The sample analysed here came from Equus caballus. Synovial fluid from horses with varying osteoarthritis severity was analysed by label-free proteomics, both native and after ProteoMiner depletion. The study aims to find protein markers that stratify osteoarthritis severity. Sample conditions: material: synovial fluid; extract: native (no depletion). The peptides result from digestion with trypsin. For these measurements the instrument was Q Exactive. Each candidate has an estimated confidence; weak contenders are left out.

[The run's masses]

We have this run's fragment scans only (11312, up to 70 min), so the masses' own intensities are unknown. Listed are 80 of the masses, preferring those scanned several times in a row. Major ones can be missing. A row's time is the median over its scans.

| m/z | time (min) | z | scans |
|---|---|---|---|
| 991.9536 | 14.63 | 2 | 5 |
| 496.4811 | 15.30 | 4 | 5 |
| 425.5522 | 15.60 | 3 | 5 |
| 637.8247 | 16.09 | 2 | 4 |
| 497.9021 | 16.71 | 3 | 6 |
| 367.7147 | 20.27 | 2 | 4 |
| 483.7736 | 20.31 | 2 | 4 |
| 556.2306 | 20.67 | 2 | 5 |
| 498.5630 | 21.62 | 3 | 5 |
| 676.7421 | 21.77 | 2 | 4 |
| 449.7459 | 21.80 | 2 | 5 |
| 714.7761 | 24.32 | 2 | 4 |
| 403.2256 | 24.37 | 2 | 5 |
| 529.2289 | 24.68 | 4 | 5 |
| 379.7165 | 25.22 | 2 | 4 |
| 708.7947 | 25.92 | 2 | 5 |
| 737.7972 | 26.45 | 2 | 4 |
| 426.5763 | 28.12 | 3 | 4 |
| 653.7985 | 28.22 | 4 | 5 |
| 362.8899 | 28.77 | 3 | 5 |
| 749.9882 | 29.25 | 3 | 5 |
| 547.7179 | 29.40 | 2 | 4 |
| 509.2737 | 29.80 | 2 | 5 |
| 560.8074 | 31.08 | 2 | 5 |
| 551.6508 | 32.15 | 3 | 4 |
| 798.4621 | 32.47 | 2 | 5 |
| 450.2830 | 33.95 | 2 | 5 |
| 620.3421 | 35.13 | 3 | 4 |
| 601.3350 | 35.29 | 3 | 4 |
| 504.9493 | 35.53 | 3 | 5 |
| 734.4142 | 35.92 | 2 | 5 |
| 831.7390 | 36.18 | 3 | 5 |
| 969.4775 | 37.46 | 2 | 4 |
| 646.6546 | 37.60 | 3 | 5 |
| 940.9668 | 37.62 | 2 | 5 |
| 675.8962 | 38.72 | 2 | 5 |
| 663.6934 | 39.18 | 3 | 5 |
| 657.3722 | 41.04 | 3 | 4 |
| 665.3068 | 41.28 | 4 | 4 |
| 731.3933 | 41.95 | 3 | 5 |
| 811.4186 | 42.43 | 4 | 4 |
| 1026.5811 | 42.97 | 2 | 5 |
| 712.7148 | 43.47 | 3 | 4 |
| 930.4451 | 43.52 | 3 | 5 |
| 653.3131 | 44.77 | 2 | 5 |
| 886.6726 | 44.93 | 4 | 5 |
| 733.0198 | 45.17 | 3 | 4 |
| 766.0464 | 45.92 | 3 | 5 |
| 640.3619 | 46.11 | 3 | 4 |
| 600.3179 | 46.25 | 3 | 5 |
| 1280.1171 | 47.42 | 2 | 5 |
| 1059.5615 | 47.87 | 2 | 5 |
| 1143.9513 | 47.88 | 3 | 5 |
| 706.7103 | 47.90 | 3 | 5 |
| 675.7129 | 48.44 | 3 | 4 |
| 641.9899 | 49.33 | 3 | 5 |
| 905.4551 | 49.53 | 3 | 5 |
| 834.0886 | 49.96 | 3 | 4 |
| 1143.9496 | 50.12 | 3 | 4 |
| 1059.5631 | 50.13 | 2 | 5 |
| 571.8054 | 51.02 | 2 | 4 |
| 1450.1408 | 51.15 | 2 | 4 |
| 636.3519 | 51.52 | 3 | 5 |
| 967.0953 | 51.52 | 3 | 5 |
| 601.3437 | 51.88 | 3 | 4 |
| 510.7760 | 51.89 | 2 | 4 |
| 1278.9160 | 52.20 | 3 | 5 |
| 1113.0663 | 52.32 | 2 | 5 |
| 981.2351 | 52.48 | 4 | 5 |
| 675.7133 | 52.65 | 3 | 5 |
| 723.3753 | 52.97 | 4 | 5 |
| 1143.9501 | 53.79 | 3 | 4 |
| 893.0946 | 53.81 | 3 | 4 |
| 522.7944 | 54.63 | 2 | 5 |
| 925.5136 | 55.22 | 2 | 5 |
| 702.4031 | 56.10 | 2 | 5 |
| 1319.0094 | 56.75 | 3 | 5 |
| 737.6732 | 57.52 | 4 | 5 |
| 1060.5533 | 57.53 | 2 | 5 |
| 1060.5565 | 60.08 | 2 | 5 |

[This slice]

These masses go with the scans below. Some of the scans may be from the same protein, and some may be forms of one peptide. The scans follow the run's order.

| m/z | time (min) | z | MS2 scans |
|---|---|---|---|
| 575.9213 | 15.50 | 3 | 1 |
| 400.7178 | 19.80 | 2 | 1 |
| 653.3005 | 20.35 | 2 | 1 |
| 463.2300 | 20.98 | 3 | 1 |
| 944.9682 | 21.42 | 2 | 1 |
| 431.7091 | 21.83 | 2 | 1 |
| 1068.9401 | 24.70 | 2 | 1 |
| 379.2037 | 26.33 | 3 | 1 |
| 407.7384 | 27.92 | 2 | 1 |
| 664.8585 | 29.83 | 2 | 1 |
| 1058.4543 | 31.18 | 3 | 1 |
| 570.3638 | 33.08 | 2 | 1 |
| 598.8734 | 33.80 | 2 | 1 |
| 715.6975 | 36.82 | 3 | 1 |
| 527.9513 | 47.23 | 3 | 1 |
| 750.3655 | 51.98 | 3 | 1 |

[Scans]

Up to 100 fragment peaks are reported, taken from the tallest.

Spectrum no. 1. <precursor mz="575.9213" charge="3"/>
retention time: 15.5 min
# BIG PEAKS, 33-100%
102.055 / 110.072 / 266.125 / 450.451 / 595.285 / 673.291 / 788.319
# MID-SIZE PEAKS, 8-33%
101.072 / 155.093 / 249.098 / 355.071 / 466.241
Peak labels: {"673.291": "y6", "788.319": "y7", "266.125": "b2", "466.241": "b4", "595.285": "b5", "249.098": "b2-NH3", "101.072": "immonium Q", "102.055": "immonium E", "110.072": "immonium H"}
Putative IDs:
#1 HQTVEQNTDGRNPDD - 0.90

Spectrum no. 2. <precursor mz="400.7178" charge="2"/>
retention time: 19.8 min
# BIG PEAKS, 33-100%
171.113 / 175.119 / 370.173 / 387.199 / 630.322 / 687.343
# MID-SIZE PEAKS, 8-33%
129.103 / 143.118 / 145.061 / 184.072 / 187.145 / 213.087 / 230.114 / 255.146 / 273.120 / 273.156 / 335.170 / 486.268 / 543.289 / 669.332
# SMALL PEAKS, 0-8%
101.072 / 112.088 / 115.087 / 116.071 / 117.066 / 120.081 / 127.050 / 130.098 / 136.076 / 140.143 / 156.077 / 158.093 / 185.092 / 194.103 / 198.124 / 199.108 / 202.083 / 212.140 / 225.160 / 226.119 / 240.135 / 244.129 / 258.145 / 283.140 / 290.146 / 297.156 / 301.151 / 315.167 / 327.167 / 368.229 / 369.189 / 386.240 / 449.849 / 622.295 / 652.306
Peak labels: {"175.119": "y1", "290.146": "y2", "387.199": "y3", "486.268": "y4", "543.289": "y5", "630.322": "y6", "171.113": "b1", "258.145": "b2", "315.167": "b3", "158.093": "y1-NH3", "273.120": "y2-NH3", "369.189": "y3-H2O", "370.173": "y3-NH3", "240.135": "b2-H2O", "297.156": "b3-H2O", "143.118": "a1", "117.066": "internal SG-CO", "127.050": "internal SG-H2O", "145.061": "internal SG", "185.092": "internal PD-CO", "213.087": "internal PD", "226.119": "internal SGV-H2O", "244.129": "internal SGV", "112.088": "immonium R-NH3"}
Putative IDs:
#1 [+57.0215]-LSGVPDR - 0.85

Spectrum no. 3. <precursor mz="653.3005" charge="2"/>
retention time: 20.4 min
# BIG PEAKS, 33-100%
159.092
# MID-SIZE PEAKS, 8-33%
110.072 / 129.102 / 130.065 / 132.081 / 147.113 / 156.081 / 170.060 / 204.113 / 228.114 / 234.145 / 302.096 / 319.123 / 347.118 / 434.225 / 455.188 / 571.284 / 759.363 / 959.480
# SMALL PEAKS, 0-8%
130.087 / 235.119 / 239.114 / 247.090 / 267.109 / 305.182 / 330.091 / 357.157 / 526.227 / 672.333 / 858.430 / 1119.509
Peak labels: {"147.113": "y1", "234.145": "y2", "305.182": "y3", "434.225": "y4", "571.284": "y5", "672.333": "y6", "759.363": "y7", "858.430": "y8", "959.480": "y9", "1119.509": "y10", "347.118": "b2", "129.102": "y1-H2O", "130.087": "y1-NH3", "319.123": "a2", "239.114": "internal TH", "267.109": "internal HE", "455.188": "internal STHE", "110.072": "immonium H", "159.092": "immonium W"}
Putative IDs:
#1 WC[+57.0215]TVSTHEASK - 0.99

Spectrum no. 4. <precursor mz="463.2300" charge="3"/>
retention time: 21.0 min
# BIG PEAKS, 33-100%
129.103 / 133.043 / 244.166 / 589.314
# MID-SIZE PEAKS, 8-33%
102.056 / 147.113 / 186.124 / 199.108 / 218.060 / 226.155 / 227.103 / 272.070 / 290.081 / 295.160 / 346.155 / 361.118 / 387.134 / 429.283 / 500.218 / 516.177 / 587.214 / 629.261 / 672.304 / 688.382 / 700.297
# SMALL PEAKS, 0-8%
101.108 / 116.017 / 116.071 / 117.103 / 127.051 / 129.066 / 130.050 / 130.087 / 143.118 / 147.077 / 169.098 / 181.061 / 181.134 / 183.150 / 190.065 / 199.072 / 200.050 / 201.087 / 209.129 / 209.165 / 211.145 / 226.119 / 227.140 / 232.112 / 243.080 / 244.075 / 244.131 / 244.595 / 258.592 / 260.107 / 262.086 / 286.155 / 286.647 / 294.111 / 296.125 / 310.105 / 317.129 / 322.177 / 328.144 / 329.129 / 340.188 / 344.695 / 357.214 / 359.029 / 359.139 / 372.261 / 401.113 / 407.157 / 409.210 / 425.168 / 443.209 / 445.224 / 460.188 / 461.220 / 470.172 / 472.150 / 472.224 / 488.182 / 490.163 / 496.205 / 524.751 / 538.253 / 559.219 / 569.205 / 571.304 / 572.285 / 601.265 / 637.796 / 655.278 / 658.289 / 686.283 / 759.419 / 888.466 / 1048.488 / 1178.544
Peak labels: {"147.113": "y1", "244.166": "y2", "372.261": "y3", "429.283": "y4", "589.314": "y5", "295.160": "y5++", "688.382": "y6", "344.695": "y6++", "759.419": "y7", "888.466": "y8", "1048.488": "y9", "524.751": "y9++", "637.796": "y11++", "211.145": "b2", "340.188": "b3", "500.218": "b4", "629.261": "b5", "700.297": "b6", "129.103": "y1-H2O", "130.087": "y1-NH3", "226.155": "y2-H2O", "227.140": "y2-NH3", "572.285": "y5-NH3", "286.647": "y5-NH3++", "322.177": "b3-H2O", "183.150": "a2", "472.224": "a4", "601.265": "a5", "672.304": "a6", "317.129": "internal VC[+57.0215]G", "346.155": "internal C[+57.0215]GK", "361.118": "internal C[+57.0215]EA", "387.134": "internal PEC[+57.0215]", "443.209": "internal C[+57.0215]GKP", "445.224": "internal VC[+57.0215]GK", "460.188": "internal C[+57.0215]EAV", "490.163": "internal EC[+57.0215]EA", "516.177": "internal PEC[+57.0215]E", "587.214": "internal PEC[+57.0215]EA", "686.283": "internal PEC[+57.0215]EAV", "101.108": "immonium K", "102.056": "immonium E", "133.043": "immonium C(cam)"}
Putative IDs:
#1 LPEC[+57.0215]EAVC[+57.0215]GKPK - 0.99

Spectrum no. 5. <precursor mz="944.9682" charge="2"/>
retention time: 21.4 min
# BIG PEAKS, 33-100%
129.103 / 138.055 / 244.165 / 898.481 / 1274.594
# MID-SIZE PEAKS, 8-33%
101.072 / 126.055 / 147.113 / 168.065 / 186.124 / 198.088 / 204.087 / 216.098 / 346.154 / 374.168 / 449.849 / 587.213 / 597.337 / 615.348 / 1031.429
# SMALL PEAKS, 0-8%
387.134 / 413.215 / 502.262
Peak labels: {"147.113": "y1", "244.165": "y2", "1274.594": "y11", "216.098": "b2", "374.168": "b4", "502.262": "b5", "615.348": "b6", "129.103": "y1-H2O", "198.088": "b2-H2O", "597.337": "b6-H2O", "101.072": "a1", "186.124": "internal GK", "346.154": "internal C[+57.0215]GK", "387.134": "internal PEC[+57.0215]", "587.213": "internal PEC[+57.0215]EA"}
Putative IDs:
#1 [+57.0215]-ASGTKLPEC[+57.0215]EAVC[+57.0215]GKPK - 0.35

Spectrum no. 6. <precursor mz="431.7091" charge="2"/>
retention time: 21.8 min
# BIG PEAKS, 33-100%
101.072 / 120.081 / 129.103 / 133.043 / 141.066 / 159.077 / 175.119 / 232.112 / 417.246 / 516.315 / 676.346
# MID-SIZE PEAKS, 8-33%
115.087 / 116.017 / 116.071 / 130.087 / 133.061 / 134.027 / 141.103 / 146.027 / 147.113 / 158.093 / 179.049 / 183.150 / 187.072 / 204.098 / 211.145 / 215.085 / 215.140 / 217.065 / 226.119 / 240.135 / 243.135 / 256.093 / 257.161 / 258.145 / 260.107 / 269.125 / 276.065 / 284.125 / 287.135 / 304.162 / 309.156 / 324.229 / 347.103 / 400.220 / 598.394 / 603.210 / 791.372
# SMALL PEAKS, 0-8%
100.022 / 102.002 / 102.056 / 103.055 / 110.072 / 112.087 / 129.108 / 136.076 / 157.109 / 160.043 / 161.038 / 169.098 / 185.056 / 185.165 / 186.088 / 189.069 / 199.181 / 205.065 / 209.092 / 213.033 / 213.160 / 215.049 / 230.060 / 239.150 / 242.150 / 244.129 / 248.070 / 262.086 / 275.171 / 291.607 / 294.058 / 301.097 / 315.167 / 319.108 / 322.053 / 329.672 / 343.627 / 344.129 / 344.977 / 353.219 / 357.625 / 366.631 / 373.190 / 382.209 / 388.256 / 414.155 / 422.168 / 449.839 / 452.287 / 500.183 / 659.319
Peak labels: {"175.119": "y1", "304.162": "y2", "417.246": "y3", "516.315": "y4", "676.346": "y5", "791.372": "y6", "187.072": "b2", "347.103": "b3", "157.109": "y1-H2O", "158.093": "y1-NH3", "287.135": "y2-NH3", "400.220": "y3-NH3", "659.319": "y5-NH3", "329.672": "y5-H2O++", "159.077": "a2", "319.108": "a3", "373.190": "internal C[+57.0215]VL", "102.056": "immonium E", "112.087": "immonium R-NH3", "133.043": "immonium C(cam)"}
Putative IDs:
#1 ADC[+57.0215]VLER - 0.99

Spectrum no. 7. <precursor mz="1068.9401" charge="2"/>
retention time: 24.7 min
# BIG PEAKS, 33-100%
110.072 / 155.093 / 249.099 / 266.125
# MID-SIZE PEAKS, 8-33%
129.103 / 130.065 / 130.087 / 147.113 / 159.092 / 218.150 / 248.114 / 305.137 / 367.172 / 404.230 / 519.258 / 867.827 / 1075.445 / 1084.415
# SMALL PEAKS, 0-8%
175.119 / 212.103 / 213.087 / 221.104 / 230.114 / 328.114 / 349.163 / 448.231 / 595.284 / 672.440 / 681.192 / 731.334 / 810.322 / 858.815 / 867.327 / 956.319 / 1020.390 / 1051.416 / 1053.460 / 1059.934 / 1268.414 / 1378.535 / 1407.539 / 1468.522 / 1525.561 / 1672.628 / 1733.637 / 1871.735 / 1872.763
Peak labels: {"147.113": "y1", "218.150": "y2", "404.230": "y3", "519.258": "y4", "1084.415": "y9", "1871.735": "y16", "266.125": "b2", "367.172": "b3", "595.284": "b5", "1053.460": "b9", "1733.637": "b15", "867.327": "b15++", "129.103": "y1-H2O", "130.087": "y1-NH3", "1525.561": "y13-NH3", "248.114": "b2-H2O", "249.099": "b2-NH3", "349.163": "b3-H2O", "448.231": "b4-H2O", "858.815": "b15-NH3++", "1059.934": "prec-H2O++", "212.103": "internal NP", "230.114": "internal QT", "110.072": "immonium H", "159.092": "immonium W", "867.827": "b15++ M+1"}
Putative IDs:
#1 HQTVEQNTDGC[+57.0215]NPDDWAK with a sodium ion in place of a proton (+21.982 Da) (unlocalised) - 0.40

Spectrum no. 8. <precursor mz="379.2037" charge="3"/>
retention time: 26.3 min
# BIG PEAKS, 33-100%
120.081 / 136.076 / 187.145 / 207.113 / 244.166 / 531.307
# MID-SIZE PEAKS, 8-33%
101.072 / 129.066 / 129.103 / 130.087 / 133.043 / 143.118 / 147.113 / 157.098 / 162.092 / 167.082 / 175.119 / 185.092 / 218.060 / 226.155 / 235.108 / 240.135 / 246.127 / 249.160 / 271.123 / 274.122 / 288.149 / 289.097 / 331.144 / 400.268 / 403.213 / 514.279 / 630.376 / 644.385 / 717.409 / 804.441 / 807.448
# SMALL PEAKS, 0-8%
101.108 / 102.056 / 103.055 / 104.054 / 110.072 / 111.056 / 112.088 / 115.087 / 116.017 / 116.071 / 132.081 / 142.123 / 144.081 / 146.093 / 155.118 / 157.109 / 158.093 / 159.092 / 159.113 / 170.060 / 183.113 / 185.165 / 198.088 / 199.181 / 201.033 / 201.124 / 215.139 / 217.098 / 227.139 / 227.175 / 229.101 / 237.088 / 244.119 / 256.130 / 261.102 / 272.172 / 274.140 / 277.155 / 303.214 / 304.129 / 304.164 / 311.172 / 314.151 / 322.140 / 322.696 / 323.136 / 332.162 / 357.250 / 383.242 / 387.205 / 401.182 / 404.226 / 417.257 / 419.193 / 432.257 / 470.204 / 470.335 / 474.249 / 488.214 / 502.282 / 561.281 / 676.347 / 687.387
Peak labels: {"147.113": "y1", "244.166": "y2", "400.268": "y3", "531.307": "y4", "630.376": "y5", "717.409": "y6", "804.441": "y7", "185.092": "b2", "332.162": "b3", "419.193": "b4", "129.103": "y1-H2O", "130.087": "y1-NH3", "226.155": "y2-H2O", "227.139": "y2-NH3", "383.242": "y3-NH3", "514.279": "y4-NH3", "167.082": "b2-H2O", "314.151": "b3-H2O", "401.182": "b4-H2O", "488.214": "b5-H2O", "157.098": "a2", "304.164": "a3", "256.130": "internal SSV-H2O", "274.140": "internal SSV", "304.129": "internal SFS-H2O", "322.140": "internal SFS", "474.249": "internal SVMR", "101.108": "immonium K", "104.054": "immonium M", "112.088": "immonium R-NH3", "120.081": "immonium F"}
Putative IDs:
#1 PSFSSVMRPK - 0.99

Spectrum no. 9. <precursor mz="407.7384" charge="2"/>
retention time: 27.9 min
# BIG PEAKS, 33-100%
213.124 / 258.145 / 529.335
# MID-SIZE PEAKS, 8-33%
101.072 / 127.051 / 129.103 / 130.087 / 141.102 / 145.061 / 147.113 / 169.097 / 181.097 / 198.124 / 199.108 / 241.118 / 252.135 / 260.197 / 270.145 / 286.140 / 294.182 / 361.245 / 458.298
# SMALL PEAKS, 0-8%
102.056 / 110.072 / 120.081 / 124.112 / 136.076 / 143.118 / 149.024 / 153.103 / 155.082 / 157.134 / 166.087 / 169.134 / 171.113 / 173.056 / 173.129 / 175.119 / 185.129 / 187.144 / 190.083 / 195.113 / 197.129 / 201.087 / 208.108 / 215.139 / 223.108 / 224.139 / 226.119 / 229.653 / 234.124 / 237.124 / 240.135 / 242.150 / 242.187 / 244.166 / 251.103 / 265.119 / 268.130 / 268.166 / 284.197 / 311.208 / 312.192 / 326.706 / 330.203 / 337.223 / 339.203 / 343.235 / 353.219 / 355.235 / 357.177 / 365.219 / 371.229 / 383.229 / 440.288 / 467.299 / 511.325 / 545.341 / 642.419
Peak labels: {"147.113": "y1", "260.197": "y2", "361.245": "y3", "458.298": "y4", "229.653": "y4++", "529.335": "y5", "642.419": "y6", "173.056": "b1", "286.140": "b2", "357.177": "b3", "129.103": "y1-H2O", "130.087": "y1-NH3", "242.187": "y2-H2O", "343.235": "y3-H2O", "440.288": "y4-H2O", "511.325": "y5-H2O", "268.130": "b2-H2O", "145.061": "a1", "258.145": "a2", "141.102": "internal AP-CO", "157.134": "internal IA-CO", "169.097": "internal AP", "171.113": "internal PT-CO", "181.097": "internal PT-H2O", "185.129": "internal IA", "187.144": "internal TL-CO", "197.129": "internal TL-H2O", "199.108": "internal PT", "215.139": "internal TL", "252.135": "internal APT-H2O", "270.145": "internal APT", "294.182": "internal PTL-H2O", "312.192": "internal PTL", "383.229": "internal IAPT"}
Putative IDs:
#1 [+57.0215]-DIAPTLK - 0.80
#2 D[+57.0215]IAPTLK - 0.10
Positional isomers that this scan does not fully resolve.

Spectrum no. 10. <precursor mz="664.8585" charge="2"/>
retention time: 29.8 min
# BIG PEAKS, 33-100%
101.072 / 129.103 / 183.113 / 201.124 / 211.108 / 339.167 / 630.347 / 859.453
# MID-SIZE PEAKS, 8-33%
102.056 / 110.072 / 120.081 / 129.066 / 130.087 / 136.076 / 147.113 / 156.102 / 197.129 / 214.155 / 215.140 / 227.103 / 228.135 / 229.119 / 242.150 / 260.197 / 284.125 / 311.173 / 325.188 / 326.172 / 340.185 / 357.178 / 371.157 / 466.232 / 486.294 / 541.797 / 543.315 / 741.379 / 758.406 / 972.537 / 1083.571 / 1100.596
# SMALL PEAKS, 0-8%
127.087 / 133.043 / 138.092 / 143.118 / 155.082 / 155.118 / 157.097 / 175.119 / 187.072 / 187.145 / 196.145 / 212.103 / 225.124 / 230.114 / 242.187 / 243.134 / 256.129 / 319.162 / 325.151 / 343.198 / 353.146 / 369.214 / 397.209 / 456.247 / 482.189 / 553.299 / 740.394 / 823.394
Peak labels: {"147.113": "y1", "260.197": "y2", "486.294": "y4", "543.315": "y5", "630.347": "y6", "758.406": "y7", "859.453": "y8", "972.537": "y9", "1100.596": "y10", "229.119": "b2", "357.178": "b3", "129.103": "y1-H2O", "130.087": "y1-NH3", "242.187": "y2-H2O", "740.394": "y7-H2O", "741.379": "y7-NH3", "1083.571": "y10-NH3", "541.797": "y10-H2O++", "211.108": "b2-H2O", "339.167": "b3-H2O", "553.299": "b5-H2O", "102.056": "a1", "201.124": "a2", "127.087": "internal GP-CO", "155.082": "internal GP", "187.145": "internal LT-CO", "197.129": "internal LT-H2O", "212.103": "internal TQ-H2O", "214.155": "internal QL-CO", "215.140": "internal LT", "225.124": "internal EL-H2O", "227.103": "internal PE", "228.135": "internal VQ", "230.114": "internal TQ", "242.150": "internal QL", "243.134": "internal EL", "284.125": "internal GPE", "325.188": "internal QLT-H2O", "340.185": "internal PEL", "343.198": "internal QLT", "371.157": "internal SGPE", "397.209": "internal GPEL", "101.072": "immonium Q"}
Putative IDs:
#1 EVQLTQSGPELK - 0.75

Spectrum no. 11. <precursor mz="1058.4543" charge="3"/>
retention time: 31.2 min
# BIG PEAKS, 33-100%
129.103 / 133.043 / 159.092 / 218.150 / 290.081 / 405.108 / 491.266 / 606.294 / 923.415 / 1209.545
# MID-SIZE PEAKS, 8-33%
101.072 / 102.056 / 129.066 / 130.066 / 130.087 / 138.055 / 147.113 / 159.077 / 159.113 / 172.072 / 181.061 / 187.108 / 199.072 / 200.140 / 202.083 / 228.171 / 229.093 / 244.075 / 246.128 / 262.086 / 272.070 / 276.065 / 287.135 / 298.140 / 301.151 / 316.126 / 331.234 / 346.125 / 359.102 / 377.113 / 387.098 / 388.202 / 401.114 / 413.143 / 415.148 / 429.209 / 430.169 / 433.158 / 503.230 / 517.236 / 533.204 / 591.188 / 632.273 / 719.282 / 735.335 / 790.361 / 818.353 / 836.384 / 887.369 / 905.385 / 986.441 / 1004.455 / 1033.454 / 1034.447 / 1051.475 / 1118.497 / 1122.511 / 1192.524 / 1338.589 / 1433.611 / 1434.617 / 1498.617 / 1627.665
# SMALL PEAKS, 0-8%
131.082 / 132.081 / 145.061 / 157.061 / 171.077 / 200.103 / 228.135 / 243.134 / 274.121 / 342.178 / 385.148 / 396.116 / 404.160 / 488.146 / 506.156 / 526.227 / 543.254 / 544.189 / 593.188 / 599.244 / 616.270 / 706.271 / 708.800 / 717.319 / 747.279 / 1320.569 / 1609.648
Peak labels: {"147.113": "y1", "218.150": "y2", "331.234": "y3", "491.266": "y4", "606.294": "y5", "735.335": "y6", "836.384": "y7", "923.415": "y8", "1051.475": "y9", "1122.511": "y10", "1209.545": "y11", "1338.589": "y12", "1498.617": "y13", "1627.665": "y14", "228.171": "b2", "388.202": "b3", "503.230": "b4", "632.273": "b5", "818.353": "b6", "905.385": "b7", "1004.455": "b8", "1118.497": "b9", "1433.611": "b13", "129.103": "y1-H2O", "130.087": "y1-NH3", "200.140": "y2-H2O", "1034.447": "y9-NH3", "517.236": "y9-H2O++", "1192.524": "y11-NH3", "1320.569": "y12-H2O", "1609.648": "y14-H2O", "887.369": "b7-H2O", "986.441": "b8-H2O", "708.800": "b13-NH3++", "790.361": "a6", "131.082": "internal SA-CO", "145.061": "internal SG", "159.077": "internal SA", "159.113": "internal SV-CO", "172.072": "internal GN", "187.108": "internal SV", "200.103": "internal AQ", "202.083": "internal NS", "228.135": "internal NI", "229.093": "internal GGN", "243.134": "internal IE", "262.086": "internal EC[+57.0215]-CO", "272.070": "internal EC[+57.0215]-H2O", "274.121": "internal WS", "276.065": "internal C[+57.0215]D", "287.135": "internal SAQ", "290.081": "internal EC[+57.0215]", "301.151": "internal SVN", "316.126": "internal NSGG", "342.178": "internal GGNI", "346.125": "internal TED", "359.102": "internal C[+57.0215]ES-H2O", "377.113": "internal C[+57.0215]ES", "387.098": "internal C[+57.0215]DE-H2O", "404.160": "internal KC[+57.0215]D", "405.108": "internal C[+57.0215]DE", "433.158": "internal STED", "506.156": "internal EC[+57.0215]ES", "533.204": "internal KC[+57.0215]DE", "591.188": "internal C[+57.0215]DEW", "101.072": "immonium Q", "102.056": "immonium E", "133.043": "immonium C(cam)", "159.092": "immonium W", "1434.617": "b13 M+1"}
Putative IDs:
#1 VKC[+57.0215]DEWSVNSGGNIEC[+57.0215]ESAQSTEDC[+57.0215]IAK - 0.99

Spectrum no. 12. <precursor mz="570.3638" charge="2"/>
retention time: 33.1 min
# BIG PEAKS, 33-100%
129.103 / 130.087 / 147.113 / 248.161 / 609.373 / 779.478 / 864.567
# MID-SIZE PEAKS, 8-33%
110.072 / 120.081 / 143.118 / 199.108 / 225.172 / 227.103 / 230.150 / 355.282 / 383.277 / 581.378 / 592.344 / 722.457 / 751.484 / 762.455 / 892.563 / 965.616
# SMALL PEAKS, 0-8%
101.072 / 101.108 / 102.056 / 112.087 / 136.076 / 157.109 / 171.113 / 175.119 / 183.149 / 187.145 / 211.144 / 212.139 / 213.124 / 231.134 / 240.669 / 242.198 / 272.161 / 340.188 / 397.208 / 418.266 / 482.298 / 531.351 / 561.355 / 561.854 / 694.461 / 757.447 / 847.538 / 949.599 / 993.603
Peak labels: {"147.113": "y1", "248.161": "y2", "418.266": "y4", "531.351": "y5", "757.447": "y7", "383.277": "b3", "609.373": "b5", "722.457": "b6", "779.478": "b7", "892.563": "b8", "993.603": "b9", "129.103": "y1-H2O", "130.087": "y1-NH3", "230.150": "y2-H2O", "231.134": "y2-NH3", "592.344": "b5-NH3", "762.455": "b7-NH3", "242.198": "a2", "355.282": "a3", "581.378": "a5", "694.461": "a6", "751.484": "a7", "864.567": "a8", "965.616": "a9", "561.355": "prec-H2O++", "561.854": "prec-NH3++", "143.118": "internal LG-CO", "171.113": "internal LG", "183.149": "internal LP-CO", "199.108": "internal PE-CO", "211.144": "internal LP", "227.103": "internal PE", "272.161": "internal GIT", "340.188": "internal LPE", "397.208": "internal PELG", "101.108": "immonium K", "102.056": "immonium E", "112.087": "immonium R-NH3"}
Putative IDs:
#1 RILPELGITK - 0.99

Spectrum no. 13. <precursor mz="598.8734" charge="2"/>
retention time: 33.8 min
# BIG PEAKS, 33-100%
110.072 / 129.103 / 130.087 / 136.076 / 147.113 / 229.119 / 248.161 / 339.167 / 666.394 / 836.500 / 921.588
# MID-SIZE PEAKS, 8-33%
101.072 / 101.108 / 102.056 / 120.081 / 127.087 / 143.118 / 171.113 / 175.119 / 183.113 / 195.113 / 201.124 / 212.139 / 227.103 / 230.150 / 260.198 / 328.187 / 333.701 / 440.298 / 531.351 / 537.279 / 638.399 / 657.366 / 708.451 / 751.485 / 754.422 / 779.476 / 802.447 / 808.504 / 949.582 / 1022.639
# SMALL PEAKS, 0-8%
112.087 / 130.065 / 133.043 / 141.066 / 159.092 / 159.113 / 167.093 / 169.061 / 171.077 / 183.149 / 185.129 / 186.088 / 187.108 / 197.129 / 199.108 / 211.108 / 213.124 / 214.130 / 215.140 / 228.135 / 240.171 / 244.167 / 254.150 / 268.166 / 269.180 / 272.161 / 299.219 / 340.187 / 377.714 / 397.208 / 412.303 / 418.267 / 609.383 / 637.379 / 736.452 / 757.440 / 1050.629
Relative to scan 12, this peptide measures about 57.02 Da heavier. The peaks in common include scan 12's y1, y2, y4, y5 and y7. Shifted by that mass: scan 12's b3 to 440.298, b5 to 666.394, b6 to 779.476, b7 to 836.500, b8 to 949.582.
Peak labels: {"147.113": "y1", "248.161": "y2", "418.267": "y4", "531.351": "y5", "757.440": "y7", "214.130": "b1", "440.298": "b3", "666.394": "b5", "333.701": "b5++", "779.476": "b6", "836.500": "b7", "949.582": "b8", "1050.629": "b9", "129.103": "y1-H2O", "130.087": "y1-NH3", "230.150": "y2-H2O", "299.219": "a2", "412.303": "a3", "638.399": "a5", "751.485": "a6", "808.504": "a7", "921.588": "a8", "1022.639": "a9", "254.150": "internal GIT-H2O", "272.161": "internal GIT", "340.187": "internal LPE", "397.208": "internal PELG", "101.108": "immonium K", "102.056": "immonium E", "112.087": "immonium R-NH3"}
Putative IDs:
#1 [+57.0215]-RILPELGITK - 0.80

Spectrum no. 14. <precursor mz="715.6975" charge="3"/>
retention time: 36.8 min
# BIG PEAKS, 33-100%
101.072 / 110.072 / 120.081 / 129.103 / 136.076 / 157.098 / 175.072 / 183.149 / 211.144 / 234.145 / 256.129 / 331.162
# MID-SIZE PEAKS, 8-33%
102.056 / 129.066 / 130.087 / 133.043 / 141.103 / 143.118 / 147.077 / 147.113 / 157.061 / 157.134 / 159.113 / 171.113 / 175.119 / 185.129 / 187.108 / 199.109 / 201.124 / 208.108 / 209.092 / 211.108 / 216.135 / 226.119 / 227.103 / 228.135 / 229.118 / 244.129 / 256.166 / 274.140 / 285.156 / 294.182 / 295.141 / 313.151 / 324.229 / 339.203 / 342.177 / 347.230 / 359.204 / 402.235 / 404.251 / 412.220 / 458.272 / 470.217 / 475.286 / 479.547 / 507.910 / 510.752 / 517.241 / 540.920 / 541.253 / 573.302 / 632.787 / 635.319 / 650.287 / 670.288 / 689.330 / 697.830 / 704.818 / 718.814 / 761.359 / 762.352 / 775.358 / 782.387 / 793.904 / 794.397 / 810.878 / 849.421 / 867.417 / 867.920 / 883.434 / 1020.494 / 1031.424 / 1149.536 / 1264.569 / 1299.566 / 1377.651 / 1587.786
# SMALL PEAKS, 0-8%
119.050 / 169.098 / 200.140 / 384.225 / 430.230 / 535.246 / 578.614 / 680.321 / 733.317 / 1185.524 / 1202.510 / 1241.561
Peak labels: {"147.113": "y1", "234.145": "y2", "347.230": "y3", "404.251": "y4", "475.286": "y5", "635.319": "y6", "782.387": "y7", "883.434": "y8", "1020.494": "y9", "510.752": "y9++", "1149.536": "y10", "1264.569": "y11", "632.787": "y11++", "1377.651": "y12", "689.330": "y12++", "1587.786": "y14", "794.397": "y14++", "175.072": "b2", "274.140": "b3", "331.162": "b4", "430.230": "b5", "129.103": "y1-H2O", "130.087": "y1-NH3", "216.135": "y2-H2O", "680.321": "y12-H2O++", "849.421": "y15-H2O++", "157.061": "b2-H2O", "256.129": "b3-H2O", "313.151": "b4-H2O", "412.220": "b5-H2O", "147.077": "a2", "402.235": "a5", "226.119": "internal SVG-H2O", "244.129": "internal SVG", "256.166": "internal VGV", "285.156": "internal GVQ", "324.229": "internal PIL", "339.203": "internal QPI", "384.225": "internal VGVQ", "101.072": "immonium Q", "102.056": "immonium E", "110.072": "immonium H", "120.081": "immonium F", "133.043": "immonium C(cam)"}
Putative IDs:
#1 SSVGVQPILN[+0.9840]EHTFC[+57.0215]AGLSK - 0.99

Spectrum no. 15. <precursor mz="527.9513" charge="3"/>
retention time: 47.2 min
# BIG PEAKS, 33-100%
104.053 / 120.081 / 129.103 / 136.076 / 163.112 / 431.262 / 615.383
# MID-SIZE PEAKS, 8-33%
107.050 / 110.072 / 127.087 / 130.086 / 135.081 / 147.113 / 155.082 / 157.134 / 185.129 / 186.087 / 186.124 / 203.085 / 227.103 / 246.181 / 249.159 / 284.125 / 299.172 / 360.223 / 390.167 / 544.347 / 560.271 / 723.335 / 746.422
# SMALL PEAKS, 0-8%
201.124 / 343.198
Peak labels: {"147.113": "y1", "246.181": "y2", "360.223": "y3", "431.262": "y4", "544.347": "y5", "615.383": "y6", "746.422": "y7", "560.271": "b5", "723.335": "b6", "129.103": "y1-H2O", "130.086": "y1-NH3", "343.198": "y3-NH3", "249.159": "a2", "127.087": "internal GP-CO", "155.082": "internal GP", "157.134": "internal AI-CO", "185.129": "internal AI", "186.087": "internal AN", "203.085": "internal MA", "227.103": "internal PE", "284.125": "internal GPE", "299.172": "internal IAN", "390.167": "internal PEY", "104.053": "immonium M", "136.076": "immonium Y"}
Putative IDs:
#1 YLGPEYLMAIANVK - 0.99

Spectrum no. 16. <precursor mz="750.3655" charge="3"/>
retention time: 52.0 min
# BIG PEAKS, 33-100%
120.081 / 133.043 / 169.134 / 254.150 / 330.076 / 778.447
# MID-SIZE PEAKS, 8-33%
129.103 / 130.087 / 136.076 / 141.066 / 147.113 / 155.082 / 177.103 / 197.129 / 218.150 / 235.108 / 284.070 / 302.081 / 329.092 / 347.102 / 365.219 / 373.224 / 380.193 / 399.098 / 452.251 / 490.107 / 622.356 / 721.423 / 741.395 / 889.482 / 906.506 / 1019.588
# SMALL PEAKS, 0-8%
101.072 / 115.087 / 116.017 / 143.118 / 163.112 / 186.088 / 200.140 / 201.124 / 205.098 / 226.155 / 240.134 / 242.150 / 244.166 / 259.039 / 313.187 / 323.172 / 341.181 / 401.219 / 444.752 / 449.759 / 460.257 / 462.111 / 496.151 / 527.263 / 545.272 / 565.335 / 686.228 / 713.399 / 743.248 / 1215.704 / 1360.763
Peak labels: {"147.113": "y1", "218.150": "y2", "365.219": "y3", "452.251": "y4", "565.335": "y5", "622.356": "y6", "721.423": "y7", "778.447": "y8", "906.506": "y9", "1019.588": "y10", "1215.704": "y12", "259.039": "b2", "330.076": "b3", "490.107": "b4", "686.228": "b6", "743.248": "b7", "129.103": "y1-H2O", "130.087": "y1-NH3", "200.140": "y2-H2O", "201.124": "y2-NH3", "889.482": "y9-NH3", "444.752": "y9-H2O++", "116.017": "a1", "302.081": "a3", "462.111": "a4", "254.150": "internal PVG", "341.181": "internal SGPV", "347.102": "internal DAC[+57.0215]", "401.219": "internal PVGF", "545.272": "internal PVGFSG", "101.072": "immonium Q", "120.081": "immonium F", "133.043": "immonium C(cam)"}
Putative IDs:
#1 C[+39.9949]DAC[+57.0215]PVGFSGPVLQGVGISFAK - 0.75

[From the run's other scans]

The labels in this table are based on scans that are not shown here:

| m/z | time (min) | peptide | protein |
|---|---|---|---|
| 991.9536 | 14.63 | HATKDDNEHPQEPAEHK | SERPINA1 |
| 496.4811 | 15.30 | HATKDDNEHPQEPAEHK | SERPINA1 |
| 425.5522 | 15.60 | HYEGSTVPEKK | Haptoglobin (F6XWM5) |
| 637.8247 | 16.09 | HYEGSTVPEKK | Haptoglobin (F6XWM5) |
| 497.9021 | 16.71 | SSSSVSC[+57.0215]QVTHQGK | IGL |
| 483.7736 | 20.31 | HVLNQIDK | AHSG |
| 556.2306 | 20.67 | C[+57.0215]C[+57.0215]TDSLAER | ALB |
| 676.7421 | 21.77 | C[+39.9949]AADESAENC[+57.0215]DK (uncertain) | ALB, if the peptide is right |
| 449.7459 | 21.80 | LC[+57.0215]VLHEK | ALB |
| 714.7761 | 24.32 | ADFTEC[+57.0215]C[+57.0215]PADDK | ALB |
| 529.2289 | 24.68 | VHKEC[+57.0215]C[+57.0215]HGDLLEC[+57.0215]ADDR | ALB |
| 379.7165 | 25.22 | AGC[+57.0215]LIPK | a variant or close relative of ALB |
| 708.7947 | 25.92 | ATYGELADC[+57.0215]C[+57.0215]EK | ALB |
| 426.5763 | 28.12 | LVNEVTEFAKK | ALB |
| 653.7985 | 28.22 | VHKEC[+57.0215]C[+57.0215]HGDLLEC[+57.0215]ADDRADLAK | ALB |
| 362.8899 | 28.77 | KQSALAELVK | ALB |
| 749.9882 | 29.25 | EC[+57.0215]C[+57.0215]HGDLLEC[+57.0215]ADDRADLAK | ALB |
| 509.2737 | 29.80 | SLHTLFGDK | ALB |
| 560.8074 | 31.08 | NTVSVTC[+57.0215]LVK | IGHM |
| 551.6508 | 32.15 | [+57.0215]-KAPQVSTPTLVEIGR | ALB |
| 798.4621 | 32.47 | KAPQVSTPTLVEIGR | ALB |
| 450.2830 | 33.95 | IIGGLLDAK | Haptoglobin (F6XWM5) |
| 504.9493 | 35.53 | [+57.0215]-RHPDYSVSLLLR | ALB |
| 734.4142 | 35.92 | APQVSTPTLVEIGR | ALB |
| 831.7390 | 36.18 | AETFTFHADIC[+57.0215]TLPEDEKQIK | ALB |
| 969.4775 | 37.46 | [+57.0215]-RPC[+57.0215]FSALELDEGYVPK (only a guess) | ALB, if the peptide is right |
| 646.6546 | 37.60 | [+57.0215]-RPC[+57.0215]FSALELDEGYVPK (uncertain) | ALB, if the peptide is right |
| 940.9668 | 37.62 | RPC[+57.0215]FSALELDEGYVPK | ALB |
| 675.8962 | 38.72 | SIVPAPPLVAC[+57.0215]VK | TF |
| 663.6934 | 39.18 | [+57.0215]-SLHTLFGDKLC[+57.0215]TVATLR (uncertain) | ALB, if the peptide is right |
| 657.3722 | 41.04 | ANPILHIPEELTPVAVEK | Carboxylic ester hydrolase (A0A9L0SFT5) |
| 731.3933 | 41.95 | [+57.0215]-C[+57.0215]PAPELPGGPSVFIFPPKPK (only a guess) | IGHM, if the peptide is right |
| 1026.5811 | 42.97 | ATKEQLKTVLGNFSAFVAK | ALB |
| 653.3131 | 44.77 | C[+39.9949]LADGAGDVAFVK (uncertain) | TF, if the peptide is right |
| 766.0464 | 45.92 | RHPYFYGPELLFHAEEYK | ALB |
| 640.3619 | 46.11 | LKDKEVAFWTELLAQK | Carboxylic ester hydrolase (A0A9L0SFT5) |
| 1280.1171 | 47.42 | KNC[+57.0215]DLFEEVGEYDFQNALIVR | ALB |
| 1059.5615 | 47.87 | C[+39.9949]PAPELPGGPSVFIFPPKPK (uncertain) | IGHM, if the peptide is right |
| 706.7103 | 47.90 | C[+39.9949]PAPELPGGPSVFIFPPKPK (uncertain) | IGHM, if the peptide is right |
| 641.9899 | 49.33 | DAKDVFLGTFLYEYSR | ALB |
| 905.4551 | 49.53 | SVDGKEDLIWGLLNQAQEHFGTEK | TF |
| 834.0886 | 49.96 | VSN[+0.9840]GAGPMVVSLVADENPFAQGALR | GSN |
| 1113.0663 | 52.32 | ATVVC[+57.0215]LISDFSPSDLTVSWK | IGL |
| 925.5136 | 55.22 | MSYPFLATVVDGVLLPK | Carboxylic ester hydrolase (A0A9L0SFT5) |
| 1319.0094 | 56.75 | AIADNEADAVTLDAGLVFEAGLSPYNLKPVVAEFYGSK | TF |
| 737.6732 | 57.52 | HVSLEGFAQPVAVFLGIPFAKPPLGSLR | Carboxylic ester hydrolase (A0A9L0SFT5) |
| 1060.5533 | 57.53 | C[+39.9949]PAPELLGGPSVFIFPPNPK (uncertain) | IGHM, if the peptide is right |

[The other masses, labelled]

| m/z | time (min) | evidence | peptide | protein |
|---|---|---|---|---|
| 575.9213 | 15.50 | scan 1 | HQTVEQNTDGRNPDD | TF |
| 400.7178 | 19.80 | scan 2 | [+57.0215]-LSGVPDR | Immunoglobulin V-set domain-containing protein (A0A5F5PZ33) |
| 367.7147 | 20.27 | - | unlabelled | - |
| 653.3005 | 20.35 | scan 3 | WC[+57.0215]TVSTHEASK | a variant or close relative of TF |
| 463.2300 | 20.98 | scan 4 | LPEC[+57.0215]EAVC[+57.0215]GKPK | Haptoglobin (F6XWM5) |
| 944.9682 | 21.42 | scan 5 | [+57.0215]-ASGTKLPEC[+57.0215]EAVC[+57.0215]GKPK (only a guess) | Haptoglobin (F6XWM5), if the peptide is right |
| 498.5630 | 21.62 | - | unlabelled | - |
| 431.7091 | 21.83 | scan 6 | ADC[+57.0215]VLER | COMP |
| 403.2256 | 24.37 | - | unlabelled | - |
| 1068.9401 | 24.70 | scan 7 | HQTVEQNTDGC[+57.0215]NPDDWAK with a sodium ion in place of a proton (+21.982 Da); the site is not settled (only a guess) | a variant or close relative of TF, if the peptide is right |
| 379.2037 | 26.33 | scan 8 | PSFSSVMRPK | Carboxylic ester hydrolase (A0A9L0SFT5) |
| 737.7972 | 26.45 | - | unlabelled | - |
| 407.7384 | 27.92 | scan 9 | [+57.0215]-DIAPTLK (site uncertain) | Haptoglobin (F6XWM5) |
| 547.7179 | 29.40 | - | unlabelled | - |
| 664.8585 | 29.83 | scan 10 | EVQLTQSGPELK (uncertain) | - |
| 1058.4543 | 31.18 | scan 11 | VKC[+57.0215]DEWSVNSGGNIEC[+57.0215]ESAQSTEDC[+57.0215]IAK | TF |
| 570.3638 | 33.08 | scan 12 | RILPELGITK | SERPINA1 |
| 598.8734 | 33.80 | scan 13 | [+57.0215]-RILPELGITK (uncertain) | SERPINA1, if the peptide is right |
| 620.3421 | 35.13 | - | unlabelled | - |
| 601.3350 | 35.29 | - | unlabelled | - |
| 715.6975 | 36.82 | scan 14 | SSVGVQPILN[+0.9840]EHTFC[+57.0215]AGLSK | Haptoglobin (F6XWM5) |
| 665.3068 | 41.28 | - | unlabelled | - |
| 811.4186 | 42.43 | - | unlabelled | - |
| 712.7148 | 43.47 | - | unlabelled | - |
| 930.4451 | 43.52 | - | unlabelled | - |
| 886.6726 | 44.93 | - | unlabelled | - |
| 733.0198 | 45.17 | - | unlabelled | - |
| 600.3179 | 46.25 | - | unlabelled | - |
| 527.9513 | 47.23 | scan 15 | YLGPEYLMAIANVK | Transferrin (F6PKE1) |
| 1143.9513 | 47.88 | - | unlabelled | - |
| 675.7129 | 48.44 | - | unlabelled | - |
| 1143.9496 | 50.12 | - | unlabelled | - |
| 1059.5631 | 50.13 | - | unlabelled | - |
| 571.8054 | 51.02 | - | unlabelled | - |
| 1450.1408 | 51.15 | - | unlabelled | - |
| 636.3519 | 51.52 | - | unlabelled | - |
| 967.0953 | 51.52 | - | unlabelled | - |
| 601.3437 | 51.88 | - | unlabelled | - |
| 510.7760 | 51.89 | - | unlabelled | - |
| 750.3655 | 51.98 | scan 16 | C[+39.9949]DAC[+57.0215]PVGFSGPVLQGVGISFAK (uncertain) | THBS4, if the peptide is right |
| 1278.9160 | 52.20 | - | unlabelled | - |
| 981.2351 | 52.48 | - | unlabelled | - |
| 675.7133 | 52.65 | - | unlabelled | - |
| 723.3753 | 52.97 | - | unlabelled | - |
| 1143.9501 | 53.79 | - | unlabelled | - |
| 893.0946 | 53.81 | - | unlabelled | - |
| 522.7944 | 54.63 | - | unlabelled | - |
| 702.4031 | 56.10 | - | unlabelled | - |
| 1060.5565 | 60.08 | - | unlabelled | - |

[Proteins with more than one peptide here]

- Scans 1, 3 and 11: 3 peptides of Serotransferrin (TF, P27425) or of its close relatives. Scan 7 may belong here too.
- Scans 4, 9 and 14: 3 peptides of Haptoglobin (LOC100067869, F6XWM5). These scans cover residues 102-113, 176-182 and 286-305 of its 366 residues. Scan 5 may belong here too.